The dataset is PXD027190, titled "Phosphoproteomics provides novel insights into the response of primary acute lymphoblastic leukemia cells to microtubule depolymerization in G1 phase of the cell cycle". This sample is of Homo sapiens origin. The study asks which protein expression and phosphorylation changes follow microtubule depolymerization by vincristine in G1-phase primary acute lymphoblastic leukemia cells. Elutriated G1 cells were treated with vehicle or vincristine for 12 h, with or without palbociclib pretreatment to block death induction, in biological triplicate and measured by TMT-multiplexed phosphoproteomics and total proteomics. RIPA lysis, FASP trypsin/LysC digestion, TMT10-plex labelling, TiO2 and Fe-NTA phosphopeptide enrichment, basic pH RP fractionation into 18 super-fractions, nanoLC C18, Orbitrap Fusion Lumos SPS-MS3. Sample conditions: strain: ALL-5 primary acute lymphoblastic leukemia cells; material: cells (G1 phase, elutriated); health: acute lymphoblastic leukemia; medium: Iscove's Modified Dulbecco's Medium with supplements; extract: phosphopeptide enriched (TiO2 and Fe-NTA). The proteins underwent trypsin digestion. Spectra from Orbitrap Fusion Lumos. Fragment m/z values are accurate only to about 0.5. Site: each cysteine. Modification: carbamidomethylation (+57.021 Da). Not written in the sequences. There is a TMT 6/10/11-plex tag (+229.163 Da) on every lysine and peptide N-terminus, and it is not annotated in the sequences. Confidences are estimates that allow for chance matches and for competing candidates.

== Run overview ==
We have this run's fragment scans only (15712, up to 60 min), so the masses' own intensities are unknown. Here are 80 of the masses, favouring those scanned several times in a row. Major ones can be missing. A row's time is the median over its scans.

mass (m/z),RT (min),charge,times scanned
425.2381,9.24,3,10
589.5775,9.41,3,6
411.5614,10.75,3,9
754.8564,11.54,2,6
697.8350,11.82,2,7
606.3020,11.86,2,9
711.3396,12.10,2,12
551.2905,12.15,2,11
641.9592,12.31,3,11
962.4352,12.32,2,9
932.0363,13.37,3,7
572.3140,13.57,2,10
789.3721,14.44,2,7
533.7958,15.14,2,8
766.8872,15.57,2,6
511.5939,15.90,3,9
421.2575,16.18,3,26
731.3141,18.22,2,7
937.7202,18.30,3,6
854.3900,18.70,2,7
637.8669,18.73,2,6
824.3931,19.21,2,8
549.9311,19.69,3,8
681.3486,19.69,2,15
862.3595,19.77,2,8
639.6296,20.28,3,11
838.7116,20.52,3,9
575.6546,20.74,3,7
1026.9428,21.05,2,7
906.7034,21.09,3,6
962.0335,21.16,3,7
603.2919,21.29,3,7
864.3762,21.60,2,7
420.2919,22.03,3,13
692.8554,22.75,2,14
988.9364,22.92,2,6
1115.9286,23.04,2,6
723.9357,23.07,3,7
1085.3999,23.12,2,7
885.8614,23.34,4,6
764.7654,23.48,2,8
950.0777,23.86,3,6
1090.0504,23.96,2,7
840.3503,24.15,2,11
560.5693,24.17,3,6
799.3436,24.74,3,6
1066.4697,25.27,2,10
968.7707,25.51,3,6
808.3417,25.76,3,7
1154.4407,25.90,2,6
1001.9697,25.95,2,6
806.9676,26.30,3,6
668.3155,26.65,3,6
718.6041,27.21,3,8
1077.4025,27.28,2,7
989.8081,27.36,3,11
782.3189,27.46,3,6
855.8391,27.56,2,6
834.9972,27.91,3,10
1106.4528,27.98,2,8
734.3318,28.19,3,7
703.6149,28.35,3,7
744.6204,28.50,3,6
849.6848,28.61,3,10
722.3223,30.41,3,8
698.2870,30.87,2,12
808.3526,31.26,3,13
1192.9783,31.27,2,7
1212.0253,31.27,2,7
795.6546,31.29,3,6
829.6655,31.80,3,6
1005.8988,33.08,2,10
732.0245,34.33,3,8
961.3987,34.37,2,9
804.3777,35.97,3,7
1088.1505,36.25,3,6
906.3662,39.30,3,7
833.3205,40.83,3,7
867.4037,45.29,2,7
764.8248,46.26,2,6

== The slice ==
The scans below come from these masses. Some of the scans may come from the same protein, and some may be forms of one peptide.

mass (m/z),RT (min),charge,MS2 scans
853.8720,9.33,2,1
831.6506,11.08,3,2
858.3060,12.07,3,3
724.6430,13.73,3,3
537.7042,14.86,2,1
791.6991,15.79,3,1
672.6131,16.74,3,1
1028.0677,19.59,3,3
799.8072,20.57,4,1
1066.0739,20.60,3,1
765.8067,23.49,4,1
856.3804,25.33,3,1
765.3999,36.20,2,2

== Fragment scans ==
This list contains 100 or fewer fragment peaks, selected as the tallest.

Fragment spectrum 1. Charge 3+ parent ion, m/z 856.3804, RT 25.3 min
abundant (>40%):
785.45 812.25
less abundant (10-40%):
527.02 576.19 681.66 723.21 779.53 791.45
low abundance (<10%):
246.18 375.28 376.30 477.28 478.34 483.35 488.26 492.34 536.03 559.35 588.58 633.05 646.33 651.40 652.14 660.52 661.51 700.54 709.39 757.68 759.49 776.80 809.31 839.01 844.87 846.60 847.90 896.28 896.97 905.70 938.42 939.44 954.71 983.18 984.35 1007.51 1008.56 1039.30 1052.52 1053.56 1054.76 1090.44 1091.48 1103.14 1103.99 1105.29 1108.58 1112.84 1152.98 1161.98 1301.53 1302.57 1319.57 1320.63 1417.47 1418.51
Peak assignments: {"938.42": "y_8", "646.33": "b_4", "759.49": "b_5 +I", "846.60": "b_6 +S", "576.19": "b_8++ +HS[+79.9663]", "681.66": "b_10++ +PN", "896.97": "b_13++ +TS[+79.9663]Y", "954.71": "b_14++ +D", "1007.51": "y_9-H3PO4", "1108.58": "y_10-H3PO4", "1319.57": "y_12-H3PO4", "700.54": "y_12-H2O++", "812.25": "y_14-H3PO4++", "527.02": "b_8-H3PO4++", "723.21": "b_11-H2O++", "847.90": "b_13-H3PO4++", "905.70": "b_14-H3PO4++", "660.52": "y_6 or y_12-H3PO4++", "939.44": "y_8 13C", "1008.56": "y_9-H3PO4 13C"}
Top candidate: DTTVISHS[+79.9663]PNTS[+79.9663]YDTALEAR [70%]; or DTTVISHS[+79.9663]PNT[+79.9663]SYDTALEAR [20%]
These differ only in where the modification sits.
From: Angiomotin (AMOT, Q4VCS5)

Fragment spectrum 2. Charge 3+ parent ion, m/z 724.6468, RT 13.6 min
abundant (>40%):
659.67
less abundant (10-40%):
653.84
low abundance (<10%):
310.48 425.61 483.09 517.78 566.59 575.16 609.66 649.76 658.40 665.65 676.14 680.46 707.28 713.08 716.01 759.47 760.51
Peak assignments: {"566.59": "y_7++", "707.28": "y_9++ +S[+79.9663]D", "759.47": "b_5", "658.40": "y_9-H3PO4++", "760.51": "b_5 13C"}
Top candidate: AQTNDS[+79.9663]DS[+79.9663]DTESKR [55%]; or AQTNDS[+79.9663]DSDTES[+79.9663]KR [20%]; or AQTNDS[+79.9663]DSDT[+79.9663]ESKR [5%]; or AQTNDSDS[+79.9663]DTES[+79.9663]KR [5%]
These differ only in where the modification sits.
From: Chromodomain-helicase-DNA-binding protein 2 (CHD2, O14647)

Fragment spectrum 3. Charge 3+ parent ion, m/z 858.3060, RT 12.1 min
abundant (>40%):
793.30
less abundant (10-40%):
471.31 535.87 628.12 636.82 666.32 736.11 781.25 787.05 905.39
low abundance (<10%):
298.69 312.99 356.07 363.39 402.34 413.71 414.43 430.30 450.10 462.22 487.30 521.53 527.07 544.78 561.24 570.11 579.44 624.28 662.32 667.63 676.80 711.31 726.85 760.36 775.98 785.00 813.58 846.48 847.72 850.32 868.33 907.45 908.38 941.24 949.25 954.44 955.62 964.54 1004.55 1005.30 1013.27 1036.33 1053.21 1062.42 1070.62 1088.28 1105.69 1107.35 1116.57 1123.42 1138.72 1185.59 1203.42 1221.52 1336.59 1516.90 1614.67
Peak assignments: {"450.10": "y_4", "579.44": "y_5 +E", "666.32": "y_6 +S", "781.25": "y_7 +D", "1005.30": "y_9 +GS[+79.9663]", "1221.52": "y_11 +SE", "1336.59": "y_12 +D", "430.30": "b_2 +AE", "487.30": "b_3 +G", "624.28": "b_4 +H", "711.31": "b_5 +S", "413.71": "b_6++ +D", "941.24": "b_7 +D", "471.31": "b_7++", "1070.62": "b_8 +E", "535.87": "b_8++", "676.80": "b_10++ +S[+79.9663]D", "785.00": "b_12++ +SE", "813.58": "b_13++ +G", "954.44": "b_15++ +S[+79.9663]D", "1062.42": "b_17++ +SE", "850.32": "y_8-H3PO4", "907.45": "y_9-H3PO4", "1036.33": "y_10-H3PO4", "1123.42": "y_11-H3PO4", "1203.42": "y_11-H2O", "570.11": "b_9-H3PO4++", "628.12": "b_10-H3PO4++", "736.11": "b_12-H3PO4++", "775.98": "b_12-H2O++", "847.72": "b_14-H3PO4++", "905.39": "b_15-H3PO4++", "949.25": "b_16-H3PO4++", "1013.27": "b_17-H3PO4++", "908.38": "y_9-H3PO4 13C"}
Top candidate: AEGHSDDES[+79.9663]DSEGS[+79.9663]DSESTSR [80%]; or AEGHSDDES[+79.9663]DS[+79.9663]EGSDSESTSR [20%]
These differ only in where the modification sits.
From: Serine/threonine-protein kinase 26 (STK26, Q9P289)

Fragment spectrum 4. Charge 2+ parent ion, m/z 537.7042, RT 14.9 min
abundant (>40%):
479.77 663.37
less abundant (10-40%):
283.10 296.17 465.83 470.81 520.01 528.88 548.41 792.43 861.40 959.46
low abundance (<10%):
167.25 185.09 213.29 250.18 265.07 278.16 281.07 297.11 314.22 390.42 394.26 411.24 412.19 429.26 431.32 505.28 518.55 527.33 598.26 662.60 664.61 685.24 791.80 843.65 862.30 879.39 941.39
Peak assignments: {"283.10": "y_2 +S[+79.9663]P", "412.19": "y_3 +E", "527.33": "y_4 +D", "390.42": "b_1 +C", "548.41": "b_3 +SA", "663.37": "b_4 +D", "792.43": "b_5 +E", "959.46": "b_6 +S[+79.9663]", "185.09": "y_2-H3PO4", "265.07": "y_2-H2O", "314.22": "y_3-H3PO4", "394.26": "y_3-H2O", "429.26": "y_4-H3PO4", "861.40": "b_6-H3PO4", "941.39": "b_6-H2O", "528.88": "prec-H2O++", "862.30": "b_6-H3PO4 13C"}
Top candidate: CSADES[+79.9663]P [99%]
From: Serine/threonine-protein kinase 26 (STK26, Q9P289)

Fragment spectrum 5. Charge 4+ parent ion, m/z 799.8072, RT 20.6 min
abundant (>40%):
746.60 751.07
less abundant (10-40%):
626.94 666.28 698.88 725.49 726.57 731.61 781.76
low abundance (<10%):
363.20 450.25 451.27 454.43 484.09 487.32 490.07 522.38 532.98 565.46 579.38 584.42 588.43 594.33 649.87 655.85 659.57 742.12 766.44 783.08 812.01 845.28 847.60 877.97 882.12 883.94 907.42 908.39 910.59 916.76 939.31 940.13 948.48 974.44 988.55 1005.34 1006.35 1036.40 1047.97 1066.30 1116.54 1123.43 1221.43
Peak assignments: {"363.20": "y_3 +TSR", "450.25": "y_4 +S", "579.38": "y_5 +E", "666.28": "y_6 +S", "948.48": "y_8 +S[+79.9663]D", "1005.34": "y_9 +G", "1221.43": "y_11 +SE", "742.12": "y_19+++", "487.32": "b_4++", "584.42": "b_6++ +GH", "725.49": "b_8++ +S[+79.9663]D", "783.08": "b_9++ +D", "847.60": "b_10++ +E", "988.55": "b_12++ +S[+79.9663]D", "731.61": "b_14+++ +SE", "907.42": "y_9-H3PO4", "454.43": "y_9-H3PO4++", "1036.40": "y_10-H3PO4", "1123.43": "y_11-H3PO4", "882.12": "b_11-H3PO4++", "626.94": "b_12-H3PO4+++", "698.88": "b_14-H3PO4+++", "451.27": "y_4 13C", "908.39": "y_9-H3PO4 13C", "1006.35": "y_9 13C"}
Top candidate: WKAEGHS[+79.9663]DDES[+79.9663]DSEGS[+79.9663]DSESTSR [80%]; or WKAEGHS[+79.9663]DDESDS[+79.9663]EGS[+79.9663]DSESTSR [5%]
These differ only in where the modification sits.
From: Serine/threonine-protein kinase 26 (STK26, Q9P289)

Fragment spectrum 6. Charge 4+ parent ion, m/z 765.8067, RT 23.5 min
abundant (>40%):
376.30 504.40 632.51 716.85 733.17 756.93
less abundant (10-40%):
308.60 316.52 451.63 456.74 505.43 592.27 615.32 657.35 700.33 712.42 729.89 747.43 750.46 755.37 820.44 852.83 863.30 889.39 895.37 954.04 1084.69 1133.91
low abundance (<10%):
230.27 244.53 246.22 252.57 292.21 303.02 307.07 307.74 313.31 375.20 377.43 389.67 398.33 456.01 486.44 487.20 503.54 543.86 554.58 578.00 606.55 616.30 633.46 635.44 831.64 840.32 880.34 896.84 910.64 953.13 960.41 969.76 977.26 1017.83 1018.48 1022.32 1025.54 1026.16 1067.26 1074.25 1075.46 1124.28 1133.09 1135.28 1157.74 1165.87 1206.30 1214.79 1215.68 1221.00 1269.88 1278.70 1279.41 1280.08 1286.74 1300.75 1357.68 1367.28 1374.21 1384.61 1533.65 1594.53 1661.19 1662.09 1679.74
Peak assignments: {"376.30": "y_1 +K", "504.40": "y_2 +Q", "252.57": "y_2++", "657.35": "y_9++", "1679.74": "y_12 +QGT[+79.9663]", "840.32": "y_12++", "880.34": "b_5", "1124.28": "b_7 +DE", "755.37": "b_10++ +QEQ", "1017.83": "b_15++", "486.44": "y_2-H2O", "615.32": "y_3-H2O", "712.42": "y_4-H2O", "733.17": "b_4-H2O", "863.30": "b_5-NH3", "977.26": "b_6-H2O", "1165.87": "b_17++ or b_18-H3PO4++", "377.43": "y_1 13C", "505.43": "y_2 13C"}
Top candidate: QEPS[+79.9663]EDEQEQGT[+79.9663]SAES[+79.9663]EPEQK [40%]; or QEPS[+79.9663]EDEQEQGT[+79.9663]S[+79.9663]AESEPEQK [30%]; or QEPS[+79.9663]EDEQEQGTS[+79.9663]AES[+79.9663]EPEQK [25%]
These differ only in where the modification sits.
From: Chromodomain-helicase-DNA-binding protein 2 (CHD2, O14647)

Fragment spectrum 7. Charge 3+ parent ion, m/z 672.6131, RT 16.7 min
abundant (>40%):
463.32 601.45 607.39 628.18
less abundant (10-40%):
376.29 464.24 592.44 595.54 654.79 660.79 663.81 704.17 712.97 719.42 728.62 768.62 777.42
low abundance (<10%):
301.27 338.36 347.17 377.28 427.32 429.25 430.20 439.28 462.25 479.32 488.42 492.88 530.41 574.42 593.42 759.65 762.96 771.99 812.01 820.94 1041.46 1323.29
Peak assignments: {"376.29": "y_1 +K", "463.32": "y_2 +S", "592.44": "y_3 +E", "301.27": "b_1 +A", "429.25": "b_2 +Q", "530.41": "b_3 +T", "759.65": "b_5 +ND", "1041.46": "b_7 +S[+79.9663]D", "712.97": "b_10++ +S[+79.9663]DT", "777.42": "b_11++ +E", "820.94": "b_12++ +S", "574.42": "y_3-H2O", "663.81": "b_10-H3PO4++", "728.62": "b_11-H3PO4++", "768.62": "b_11-H2O++", "771.99": "b_12-H3PO4++", "812.01": "b_12-H2O++", "377.28": "y_1 13C", "464.24": "y_2 13C", "593.42": "y_3 13C"}
Top candidate: AQTNDS[+79.9663]DS[+79.9663]DTESK [85%]; or AQTNDS[+79.9663]DSDT[+79.9663]ESK [5%]
These differ only in where the modification sits.
From: Chromodomain-helicase-DNA-binding protein 2 (CHD2, O14647)

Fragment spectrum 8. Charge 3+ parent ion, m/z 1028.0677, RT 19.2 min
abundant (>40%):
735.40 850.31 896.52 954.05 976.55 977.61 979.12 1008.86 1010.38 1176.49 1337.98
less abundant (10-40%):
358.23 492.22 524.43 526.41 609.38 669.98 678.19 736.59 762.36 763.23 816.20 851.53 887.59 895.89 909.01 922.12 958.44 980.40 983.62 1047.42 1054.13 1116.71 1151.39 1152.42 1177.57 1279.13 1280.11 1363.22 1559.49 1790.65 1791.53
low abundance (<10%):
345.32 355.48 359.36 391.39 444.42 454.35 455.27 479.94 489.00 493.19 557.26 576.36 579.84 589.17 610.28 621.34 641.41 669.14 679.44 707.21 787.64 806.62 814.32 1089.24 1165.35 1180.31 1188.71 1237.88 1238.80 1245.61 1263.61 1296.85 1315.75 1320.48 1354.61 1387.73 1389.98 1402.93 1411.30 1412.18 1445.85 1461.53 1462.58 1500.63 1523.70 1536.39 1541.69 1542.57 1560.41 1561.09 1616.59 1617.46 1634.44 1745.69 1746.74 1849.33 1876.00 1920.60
Peak assignments: {"492.22": "y_4", "621.34": "y_5 +E", "678.19": "y_6 +G", "735.40": "y_7 +G", "850.31": "y_8 +D", "1151.39": "y_11 +EGD", "576.36": "y_11++", "1523.70": "y_15", "762.36": "y_15++", "954.05": "y_18++ +SS[+79.9663]E", "1054.13": "y_20++ +AE", "1188.71": "y_23++ +PTA", "1279.13": "y_24++ +T[+79.9663]", "1363.22": "y_26++ +PA", "358.23": "b_1 +Q", "526.41": "b_3 +PA", "707.21": "b_4 +T[+79.9663]", "976.55": "b_7 +PTA", "1047.42": "b_8 +A", "524.43": "b_8++", "1176.49": "b_9 +E", "1263.61": "b_10 +S", "1559.49": "b_12 +S[+79.9663]E", "1616.59": "b_13 +G", "1745.69": "b_14 +E", "1116.71": "b_19++", "1411.30": "b_25++", "1320.48": "y_13-NH3", "609.38": "b_4-H3PO4", "958.44": "b_7-H2O", "1245.61": "b_10-H2O", "1461.53": "b_12-H3PO4", "1541.69": "b_12-H2O", "1010.38": "b_18-H3PO4++", "1165.35": "b_20-H2O++ or b_10-H3PO4", "359.36": "b_1 13C", "493.19": "y_4 13C", "610.28": "b_4-H3PO4 13C", "736.59": "y_7 13C", "977.61": "b_7 13C", "1152.42": "y_11 13C", "1177.57": "b_9 13C", "1462.58": "b_12-H3PO4 13C", "1560.41": "b_12 13C", "1617.46": "b_13 13C"}
Top candidate: QPAT[+79.9663]PTAAESS[+79.9663]EGEGEEGDDGGETESR [60%]; or QPAT[+79.9663]PTAAES[+79.9663]SEGEGEEGDDGGETESR [35%]
These differ only in where the modification sits.
From: ATPase WRNIP1 (WRNIP1, Q96S55)

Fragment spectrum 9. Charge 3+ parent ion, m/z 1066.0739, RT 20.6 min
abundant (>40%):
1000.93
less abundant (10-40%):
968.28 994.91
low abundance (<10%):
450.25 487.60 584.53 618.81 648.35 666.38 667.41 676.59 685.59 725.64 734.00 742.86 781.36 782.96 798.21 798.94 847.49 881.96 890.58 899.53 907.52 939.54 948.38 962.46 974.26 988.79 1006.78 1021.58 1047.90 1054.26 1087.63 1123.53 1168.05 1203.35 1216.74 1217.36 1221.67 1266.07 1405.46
Peak assignments: {"666.38": "y_6", "948.38": "y_8 +S[+79.9663]D", "1221.67": "y_11 +SEG", "487.60": "b_4++", "584.53": "b_6++ +GH", "782.96": "b_9++ +S[+79.9663]DD", "988.79": "b_12++ +ES[+79.9663]D", "1266.07": "b_17++", "907.52": "y_9-H3PO4", "1123.53": "y_11-H3PO4", "676.59": "b_8-H3PO4++", "734.00": "b_9-H3PO4++", "939.54": "b_12-H3PO4++", "1047.90": "b_14-H3PO4++", "667.41": "y_6 13C"}
Top candidate: WKAEGHS[+79.9663]DDES[+79.9663]DSEGS[+79.9663]DSESTSR [50%]; or WKAEGHS[+79.9663]DDES[+79.9663]DS[+79.9663]EGSDSESTSR [30%]; or WKAEGHS[+79.9663]DDESDS[+79.9663]EGS[+79.9663]DSESTSR [10%]
These differ only in where the modification sits.
From: Serine/threonine-protein kinase 26 (STK26, Q9P289)

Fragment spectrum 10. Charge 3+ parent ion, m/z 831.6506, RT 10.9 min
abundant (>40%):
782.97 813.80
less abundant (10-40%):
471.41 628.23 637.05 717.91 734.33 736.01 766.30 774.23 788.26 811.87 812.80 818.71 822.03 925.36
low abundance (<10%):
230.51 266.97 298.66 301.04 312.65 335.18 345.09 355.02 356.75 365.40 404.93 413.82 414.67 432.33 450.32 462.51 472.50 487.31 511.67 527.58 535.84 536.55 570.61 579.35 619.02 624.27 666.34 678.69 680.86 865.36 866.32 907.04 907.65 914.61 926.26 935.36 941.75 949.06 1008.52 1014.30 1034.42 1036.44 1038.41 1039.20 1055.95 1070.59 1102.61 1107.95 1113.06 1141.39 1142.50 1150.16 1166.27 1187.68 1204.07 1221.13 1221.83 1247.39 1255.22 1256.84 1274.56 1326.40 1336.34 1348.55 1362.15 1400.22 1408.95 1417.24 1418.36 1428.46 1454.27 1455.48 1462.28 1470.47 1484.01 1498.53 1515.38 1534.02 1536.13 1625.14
Peak assignments: {"450.32": "y_4", "579.35": "y_5 +E", "666.34": "y_6 +S", "925.36": "y_9 +GSD", "527.58": "y_10++ +E", "487.31": "b_3 +AEG", "624.27": "b_4 +H", "312.65": "b_4++", "413.82": "b_6++ +SD", "471.41": "b_7++ +D", "535.84": "b_8++ +E", "914.61": "b_15++", "1036.44": "y_10-H2O", "637.05": "y_18-H3PO4+++", "570.61": "b_9-H3PO4++", "628.23": "b_10-H3PO4++", "736.01": "b_12-H3PO4++", "865.36": "b_15-H3PO4++", "926.26": "y_9 13C"}
Top candidate: AEGHSDDES[+79.9663]DSEGSDSESTSR [80%]; or AEGHSDDESDS[+79.9663]EGSDSESTSR [10%]; or AEGHS[+79.9663]DDESDSEGSDSESTSR [5%]
These differ only in where the modification sits.
From: Serine/threonine-protein kinase 26 (STK26, Q9P289)

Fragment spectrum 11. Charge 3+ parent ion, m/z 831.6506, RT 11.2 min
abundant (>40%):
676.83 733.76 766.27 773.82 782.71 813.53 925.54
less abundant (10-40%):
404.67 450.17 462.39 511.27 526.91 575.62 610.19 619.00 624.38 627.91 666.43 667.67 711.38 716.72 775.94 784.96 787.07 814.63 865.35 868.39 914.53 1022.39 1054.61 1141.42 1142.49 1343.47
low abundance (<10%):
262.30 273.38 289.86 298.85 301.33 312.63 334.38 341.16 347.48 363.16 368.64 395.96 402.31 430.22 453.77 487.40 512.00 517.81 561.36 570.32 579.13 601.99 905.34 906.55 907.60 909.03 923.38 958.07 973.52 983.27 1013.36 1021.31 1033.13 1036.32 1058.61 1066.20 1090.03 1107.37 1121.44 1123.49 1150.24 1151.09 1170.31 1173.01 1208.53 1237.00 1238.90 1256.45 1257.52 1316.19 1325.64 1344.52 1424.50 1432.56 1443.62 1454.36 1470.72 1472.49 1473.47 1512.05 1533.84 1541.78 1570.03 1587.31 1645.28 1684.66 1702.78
Peak assignments: {"262.30": "y_2 +SR", "363.16": "y_3 +T", "450.17": "y_4 +S", "579.13": "y_5 +E", "666.43": "y_6 +S", "868.39": "y_8 +SD", "925.54": "y_9 +G", "1054.61": "y_10 +E", "1141.42": "y_11 +S", "1256.45": "y_12 +D", "1343.47": "y_13 +S", "1472.49": "y_14 +E", "301.33": "b_1 +A", "430.22": "b_2 +E", "487.40": "b_3 +G", "624.38": "b_4 +H", "453.77": "b_6++ +S[+79.9663]D", "1021.31": "b_7 +D", "511.27": "b_7++", "575.62": "b_8++ +E", "676.83": "b_10++ +SD", "784.96": "b_12++ +SE", "813.53": "b_13++ +G", "914.53": "b_15++ +SD", "958.07": "b_16++ +S", "1022.39": "b_17++ +E", "1066.20": "b_18++ +S", "561.36": "y_5-H2O", "1123.49": "y_11-H2O", "1325.64": "y_13-H2O", "347.48": "b_5-H3PO4++", "404.67": "b_6-H3PO4++", "923.38": "b_7-H3PO4", "462.39": "b_7-H3PO4++", "526.91": "b_8-H3PO4++", "570.32": "b_9-H3PO4++", "627.91": "b_10-H3PO4++", "711.38": "b_11-H2O++", "1470.72": "b_12-H3PO4", "775.94": "b_12-H2O++", "865.35": "b_15-H3PO4++", "905.34": "b_15-H2O++", "909.03": "b_16-H3PO4++", "973.52": "b_17-H3PO4++", "1151.09": "b_20-H2O++", "273.38": "a_1", "402.31": "a_2", "1142.49": "y_11 13C", "1257.52": "y_12 13C", "1344.52": "y_13 13C", "1473.47": "y_14 13C"}
Top candidate: AEGHS[+79.9663]DDESDSEGSDSESTSR [99%]
From: Serine/threonine-protein kinase 26 (STK26, Q9P289)

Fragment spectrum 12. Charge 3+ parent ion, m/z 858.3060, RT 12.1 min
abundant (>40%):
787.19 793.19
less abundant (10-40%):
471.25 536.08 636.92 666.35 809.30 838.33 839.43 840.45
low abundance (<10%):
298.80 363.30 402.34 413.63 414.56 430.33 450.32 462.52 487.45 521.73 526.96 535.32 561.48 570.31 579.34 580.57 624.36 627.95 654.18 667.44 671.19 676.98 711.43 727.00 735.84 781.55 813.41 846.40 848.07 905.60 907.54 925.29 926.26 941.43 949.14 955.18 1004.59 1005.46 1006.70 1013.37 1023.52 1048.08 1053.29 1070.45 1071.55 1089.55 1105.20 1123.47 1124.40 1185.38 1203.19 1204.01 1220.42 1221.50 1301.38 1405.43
Against scan 11, the neutral mass is about 79.97 Da heavier. The peaks in common include scan 11's b_2, b_4, b_10++, b_13++, y_4, y_5 and y_6. Moved by the same mass: that scan's y_11 to 1221.50.
Peak assignments: {"450.32": "y_4", "579.34": "y_5 +E", "666.35": "y_6 +S", "781.55": "y_7 +D", "1221.50": "y_11", "430.33": "b_2 +AE", "624.36": "b_4 +GH", "711.43": "b_5 +S", "941.43": "b_7 +DD", "471.25": "b_7++", "1070.45": "b_8 +E", "536.08": "b_8++", "676.98": "b_10++ +S[+79.9663]D", "813.41": "b_13++ +SEG", "907.54": "y_9-H3PO4", "1123.47": "y_11-H3PO4", "570.31": "b_9-H3PO4++", "627.95": "b_10-H3PO4++", "671.19": "b_11-H3PO4++", "735.84": "b_12-H3PO4++", "848.07": "b_14-H3PO4++", "905.60": "b_15-H3PO4++", "1013.37": "b_17-H3PO4++", "667.44": "y_6 13C", "1071.55": "b_8 13C", "1124.40": "y_11-H3PO4 13C"}
Top candidate: AEGHSDDES[+79.9663]DSEGS[+79.9663]DSESTSR [90%]; or AEGHSDDESDS[+79.9663]EGS[+79.9663]DSESTSR [5%]
These differ only in where the modification sits.
From: Serine/threonine-protein kinase 26 (STK26, Q9P289)

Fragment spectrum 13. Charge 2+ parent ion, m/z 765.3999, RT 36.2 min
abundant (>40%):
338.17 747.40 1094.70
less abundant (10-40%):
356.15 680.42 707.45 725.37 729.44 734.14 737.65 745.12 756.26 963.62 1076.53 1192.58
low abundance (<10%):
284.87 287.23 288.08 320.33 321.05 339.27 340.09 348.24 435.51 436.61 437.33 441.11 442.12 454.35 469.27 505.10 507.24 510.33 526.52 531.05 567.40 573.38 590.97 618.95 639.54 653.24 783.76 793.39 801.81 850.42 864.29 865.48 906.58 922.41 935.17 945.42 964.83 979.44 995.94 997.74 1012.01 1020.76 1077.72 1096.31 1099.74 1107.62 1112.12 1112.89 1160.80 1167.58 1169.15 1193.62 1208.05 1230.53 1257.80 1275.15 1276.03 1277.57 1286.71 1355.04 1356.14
Peak assignments: {"338.17": "y_2 +YR", "510.33": "y_4 +GD", "680.42": "y_6 +LG", "793.39": "y_7 +L", "1076.53": "y_10 +LGI", "287.23": "b_1 +G", "454.35": "b_2 +S[+79.9663]", "737.65": "b_5 +LGI", "850.42": "b_6 +L", "1192.58": "b_10", "573.38": "y_11-H3PO4++", "356.15": "b_2-H3PO4", "437.33": "b_2-NH3", "469.27": "b_3-H3PO4", "526.52": "b_4-H3PO4", "639.54": "b_5-H3PO4", "865.48": "b_7-H3PO4", "1094.70": "b_10-H3PO4", "1257.80": "b_11-H3PO4", "567.40": "y_5 or b_3", "963.62": "y_9 or b_7", "756.26": "prec-H2O++", "1193.62": "b_10 13C"}
Top candidate: GS[+79.9663]LGILLGGDYR [99%]
From: Angiomotin (AMOT, Q4VCS5)

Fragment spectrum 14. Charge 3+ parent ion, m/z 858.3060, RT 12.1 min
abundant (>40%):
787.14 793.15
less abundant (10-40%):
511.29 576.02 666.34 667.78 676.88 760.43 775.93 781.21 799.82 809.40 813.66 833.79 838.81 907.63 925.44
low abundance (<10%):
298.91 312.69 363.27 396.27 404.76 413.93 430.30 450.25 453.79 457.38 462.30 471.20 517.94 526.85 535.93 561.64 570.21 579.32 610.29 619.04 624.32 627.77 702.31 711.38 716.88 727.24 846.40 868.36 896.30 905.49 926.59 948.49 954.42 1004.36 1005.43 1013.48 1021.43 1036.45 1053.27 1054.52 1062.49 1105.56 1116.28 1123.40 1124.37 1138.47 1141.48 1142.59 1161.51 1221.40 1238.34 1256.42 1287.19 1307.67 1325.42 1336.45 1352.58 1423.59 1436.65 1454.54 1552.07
Same precursor as scan 12 and at about the same time. A modification may sit on another residue here, which would move the fragments between the two sites. The peaks in common include scan 12's b_2, b_4, b_10++, y_4, y_5, y_6, y_7 and y_11.
Peak assignments: {"363.27": "y_3 +TSR", "450.25": "y_4 +S", "579.32": "y_5 +E", "666.34": "y_6 +S", "781.21": "y_7 +D", "868.36": "y_8 +S", "925.44": "y_9 +G", "1054.52": "y_10 +E", "1221.40": "y_11 +S[+79.9663]", "1336.45": "y_12 +D", "1423.59": "y_13 +S", "430.30": "b_2 +AE", "624.32": "b_4 +GH", "453.79": "b_6++ +S[+79.9663]D", "1021.43": "b_7 +D", "511.29": "b_7++", "576.02": "b_8++ +E", "1352.58": "b_10 +SD", "676.88": "b_10++", "760.43": "b_11++ +S[+79.9663]", "954.42": "b_15++", "1062.49": "b_17++ +SE", "1036.45": "y_10-H2O", "1123.40": "y_11-H3PO4", "1325.42": "y_13-H3PO4", "1454.54": "y_14-H3PO4", "404.76": "b_6-H3PO4++", "462.30": "b_7-H3PO4++", "526.85": "b_8-H3PO4++", "570.21": "b_9-H3PO4++", "627.77": "b_10-H3PO4++", "667.78": "b_10-H2O++", "711.38": "b_11-H3PO4++", "775.93": "b_12-H3PO4++", "905.49": "b_15-H3PO4++", "1013.48": "b_17-H3PO4++", "1124.37": "y_11-H3PO4 13C"}
Top candidate: AEGHS[+79.9663]DDESDS[+79.9663]EGSDSESTSR [60%]; or AEGHS[+79.9663]DDES[+79.9663]DSEGSDSESTSR [40%]
These differ only in where the modification sits.
From: Serine/threonine-protein kinase 26 (STK26, Q9P289)

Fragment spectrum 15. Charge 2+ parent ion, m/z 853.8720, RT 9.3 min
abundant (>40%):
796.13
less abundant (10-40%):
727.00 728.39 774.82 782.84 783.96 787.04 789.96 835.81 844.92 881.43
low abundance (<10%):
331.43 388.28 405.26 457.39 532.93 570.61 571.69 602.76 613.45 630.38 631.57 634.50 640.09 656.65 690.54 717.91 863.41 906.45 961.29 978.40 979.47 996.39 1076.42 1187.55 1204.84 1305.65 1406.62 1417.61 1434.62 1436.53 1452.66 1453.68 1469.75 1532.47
Peak assignments: {"405.26": "y_3 +TER", "881.43": "y_7", "996.39": "y_8 +D", "1532.47": "b_11", "863.41": "y_7-H2O", "978.40": "y_8-H2O", "457.39": "b_3-H3PO4", "613.45": "b_4-H3PO4", "728.39": "b_5-H3PO4", "1076.42": "b_8-H3PO4", "1305.65": "b_10-H3PO4", "1434.62": "b_11-H3PO4", "717.91": "b_11-H3PO4++", "844.92": "prec-H2O++"}
Top candidate: TGS[+79.9663]RDCSTQTER [80%]; or TGSRDCS[+79.9663]TQTER [10%]; or T[+79.9663]GSRDCSTQTER [5%]
These differ only in where the modification sits.
From: Angiomotin (AMOT, Q4VCS5)

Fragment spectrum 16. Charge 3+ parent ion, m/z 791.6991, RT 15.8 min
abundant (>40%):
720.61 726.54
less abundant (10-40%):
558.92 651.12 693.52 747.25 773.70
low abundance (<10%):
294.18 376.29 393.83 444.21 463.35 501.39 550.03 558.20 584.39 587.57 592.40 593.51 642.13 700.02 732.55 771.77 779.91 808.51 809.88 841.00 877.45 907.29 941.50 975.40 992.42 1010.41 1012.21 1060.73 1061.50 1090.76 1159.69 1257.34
Against scan 7, the neutral mass is about 357.26 Da heavier. The peaks in common include that scan's y_1, y_2 and y_3.
Peak assignments: {"376.29": "y_1 +K", "463.35": "y_2 +S", "592.40": "y_3 +E", "693.52": "y_4 +T", "808.51": "y_5 +D", "975.40": "y_6 +S[+79.9663]", "393.83": "b_3++ +KAQ", "501.39": "b_5++ +TN", "558.92": "b_6++ +D", "700.02": "b_8++ +S[+79.9663]D", "841.00": "b_10++ +S[+79.9663]D", "877.45": "y_6-H3PO4", "593.51": "b_7-H3PO4++", "651.12": "b_8-H3PO4++"}
Top candidate: KAQTNDS[+79.9663]DS[+79.9663]DTESK [98%]
From: Chromodomain-helicase-DNA-binding protein 2 (CHD2, O14647)

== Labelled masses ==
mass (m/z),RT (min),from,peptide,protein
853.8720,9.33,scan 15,TGS[+79.9663]RDCSTQTER (site uncertain),AMOT
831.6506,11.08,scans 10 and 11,AEGHS[+79.9663]DDESDSEGSDSESTSR,STK26
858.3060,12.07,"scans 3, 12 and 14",AEGHSDDES[+79.9663]DSEGS[+79.9663]DSESTSR (site uncertain),STK26
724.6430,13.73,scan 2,AQTNDS[+79.9663]DS[+79.9663]DTESKR (site uncertain),CHD2
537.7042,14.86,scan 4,CSADES[+79.9663]P,STK26
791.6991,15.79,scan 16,KAQTNDS[+79.9663]DS[+79.9663]DTESK,CHD2
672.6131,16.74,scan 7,AQTNDS[+79.9663]DS[+79.9663]DTESK (site uncertain),CHD2
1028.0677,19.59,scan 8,QPAT[+79.9663]PTAAESS[+79.9663]EGEGEEGDDGGETESR (site uncertain),WRNIP1
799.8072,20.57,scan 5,WKAEGHS[+79.9663]DDES[+79.9663]DSEGS[+79.9663]DSESTSR (site uncertain),STK26
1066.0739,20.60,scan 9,WKAEGHS[+79.9663]DDES[+79.9663]DSEGS[+79.9663]DSESTSR (site uncertain),STK26
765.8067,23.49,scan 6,QEPS[+79.9663]EDEQEQGT[+79.9663]SAES[+79.9663]EPEQK (site uncertain),CHD2
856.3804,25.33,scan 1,DTTVISHS[+79.9663]PNTS[+79.9663]YDTALEAR (site uncertain),AMOT
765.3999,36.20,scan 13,GS[+79.9663]LGILLGGDYR,AMOT

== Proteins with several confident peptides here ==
- Scans 1, 13 and 15: 3 peptides of Angiomotin (AMOT, Q4VCS5). These scans cover residues 707-726, 822-833 and 857-868 of its 1084 residues.
- Scans 2, 6, 7 and 16: 4 peptides of Chromodomain-helicase-DNA-binding protein 2 (CHD2, O14647). These scans cover residues 153-173 and 1079-1093 of its 1828 residues.
- Scans 3, 4, 5, 9, 10, 11, 12 and 14: 3 peptides of Serine/threonine-protein kinase 26 (STK26, Q9P289). These scans cover residues 294-316 and 410-416 of its 416 residues.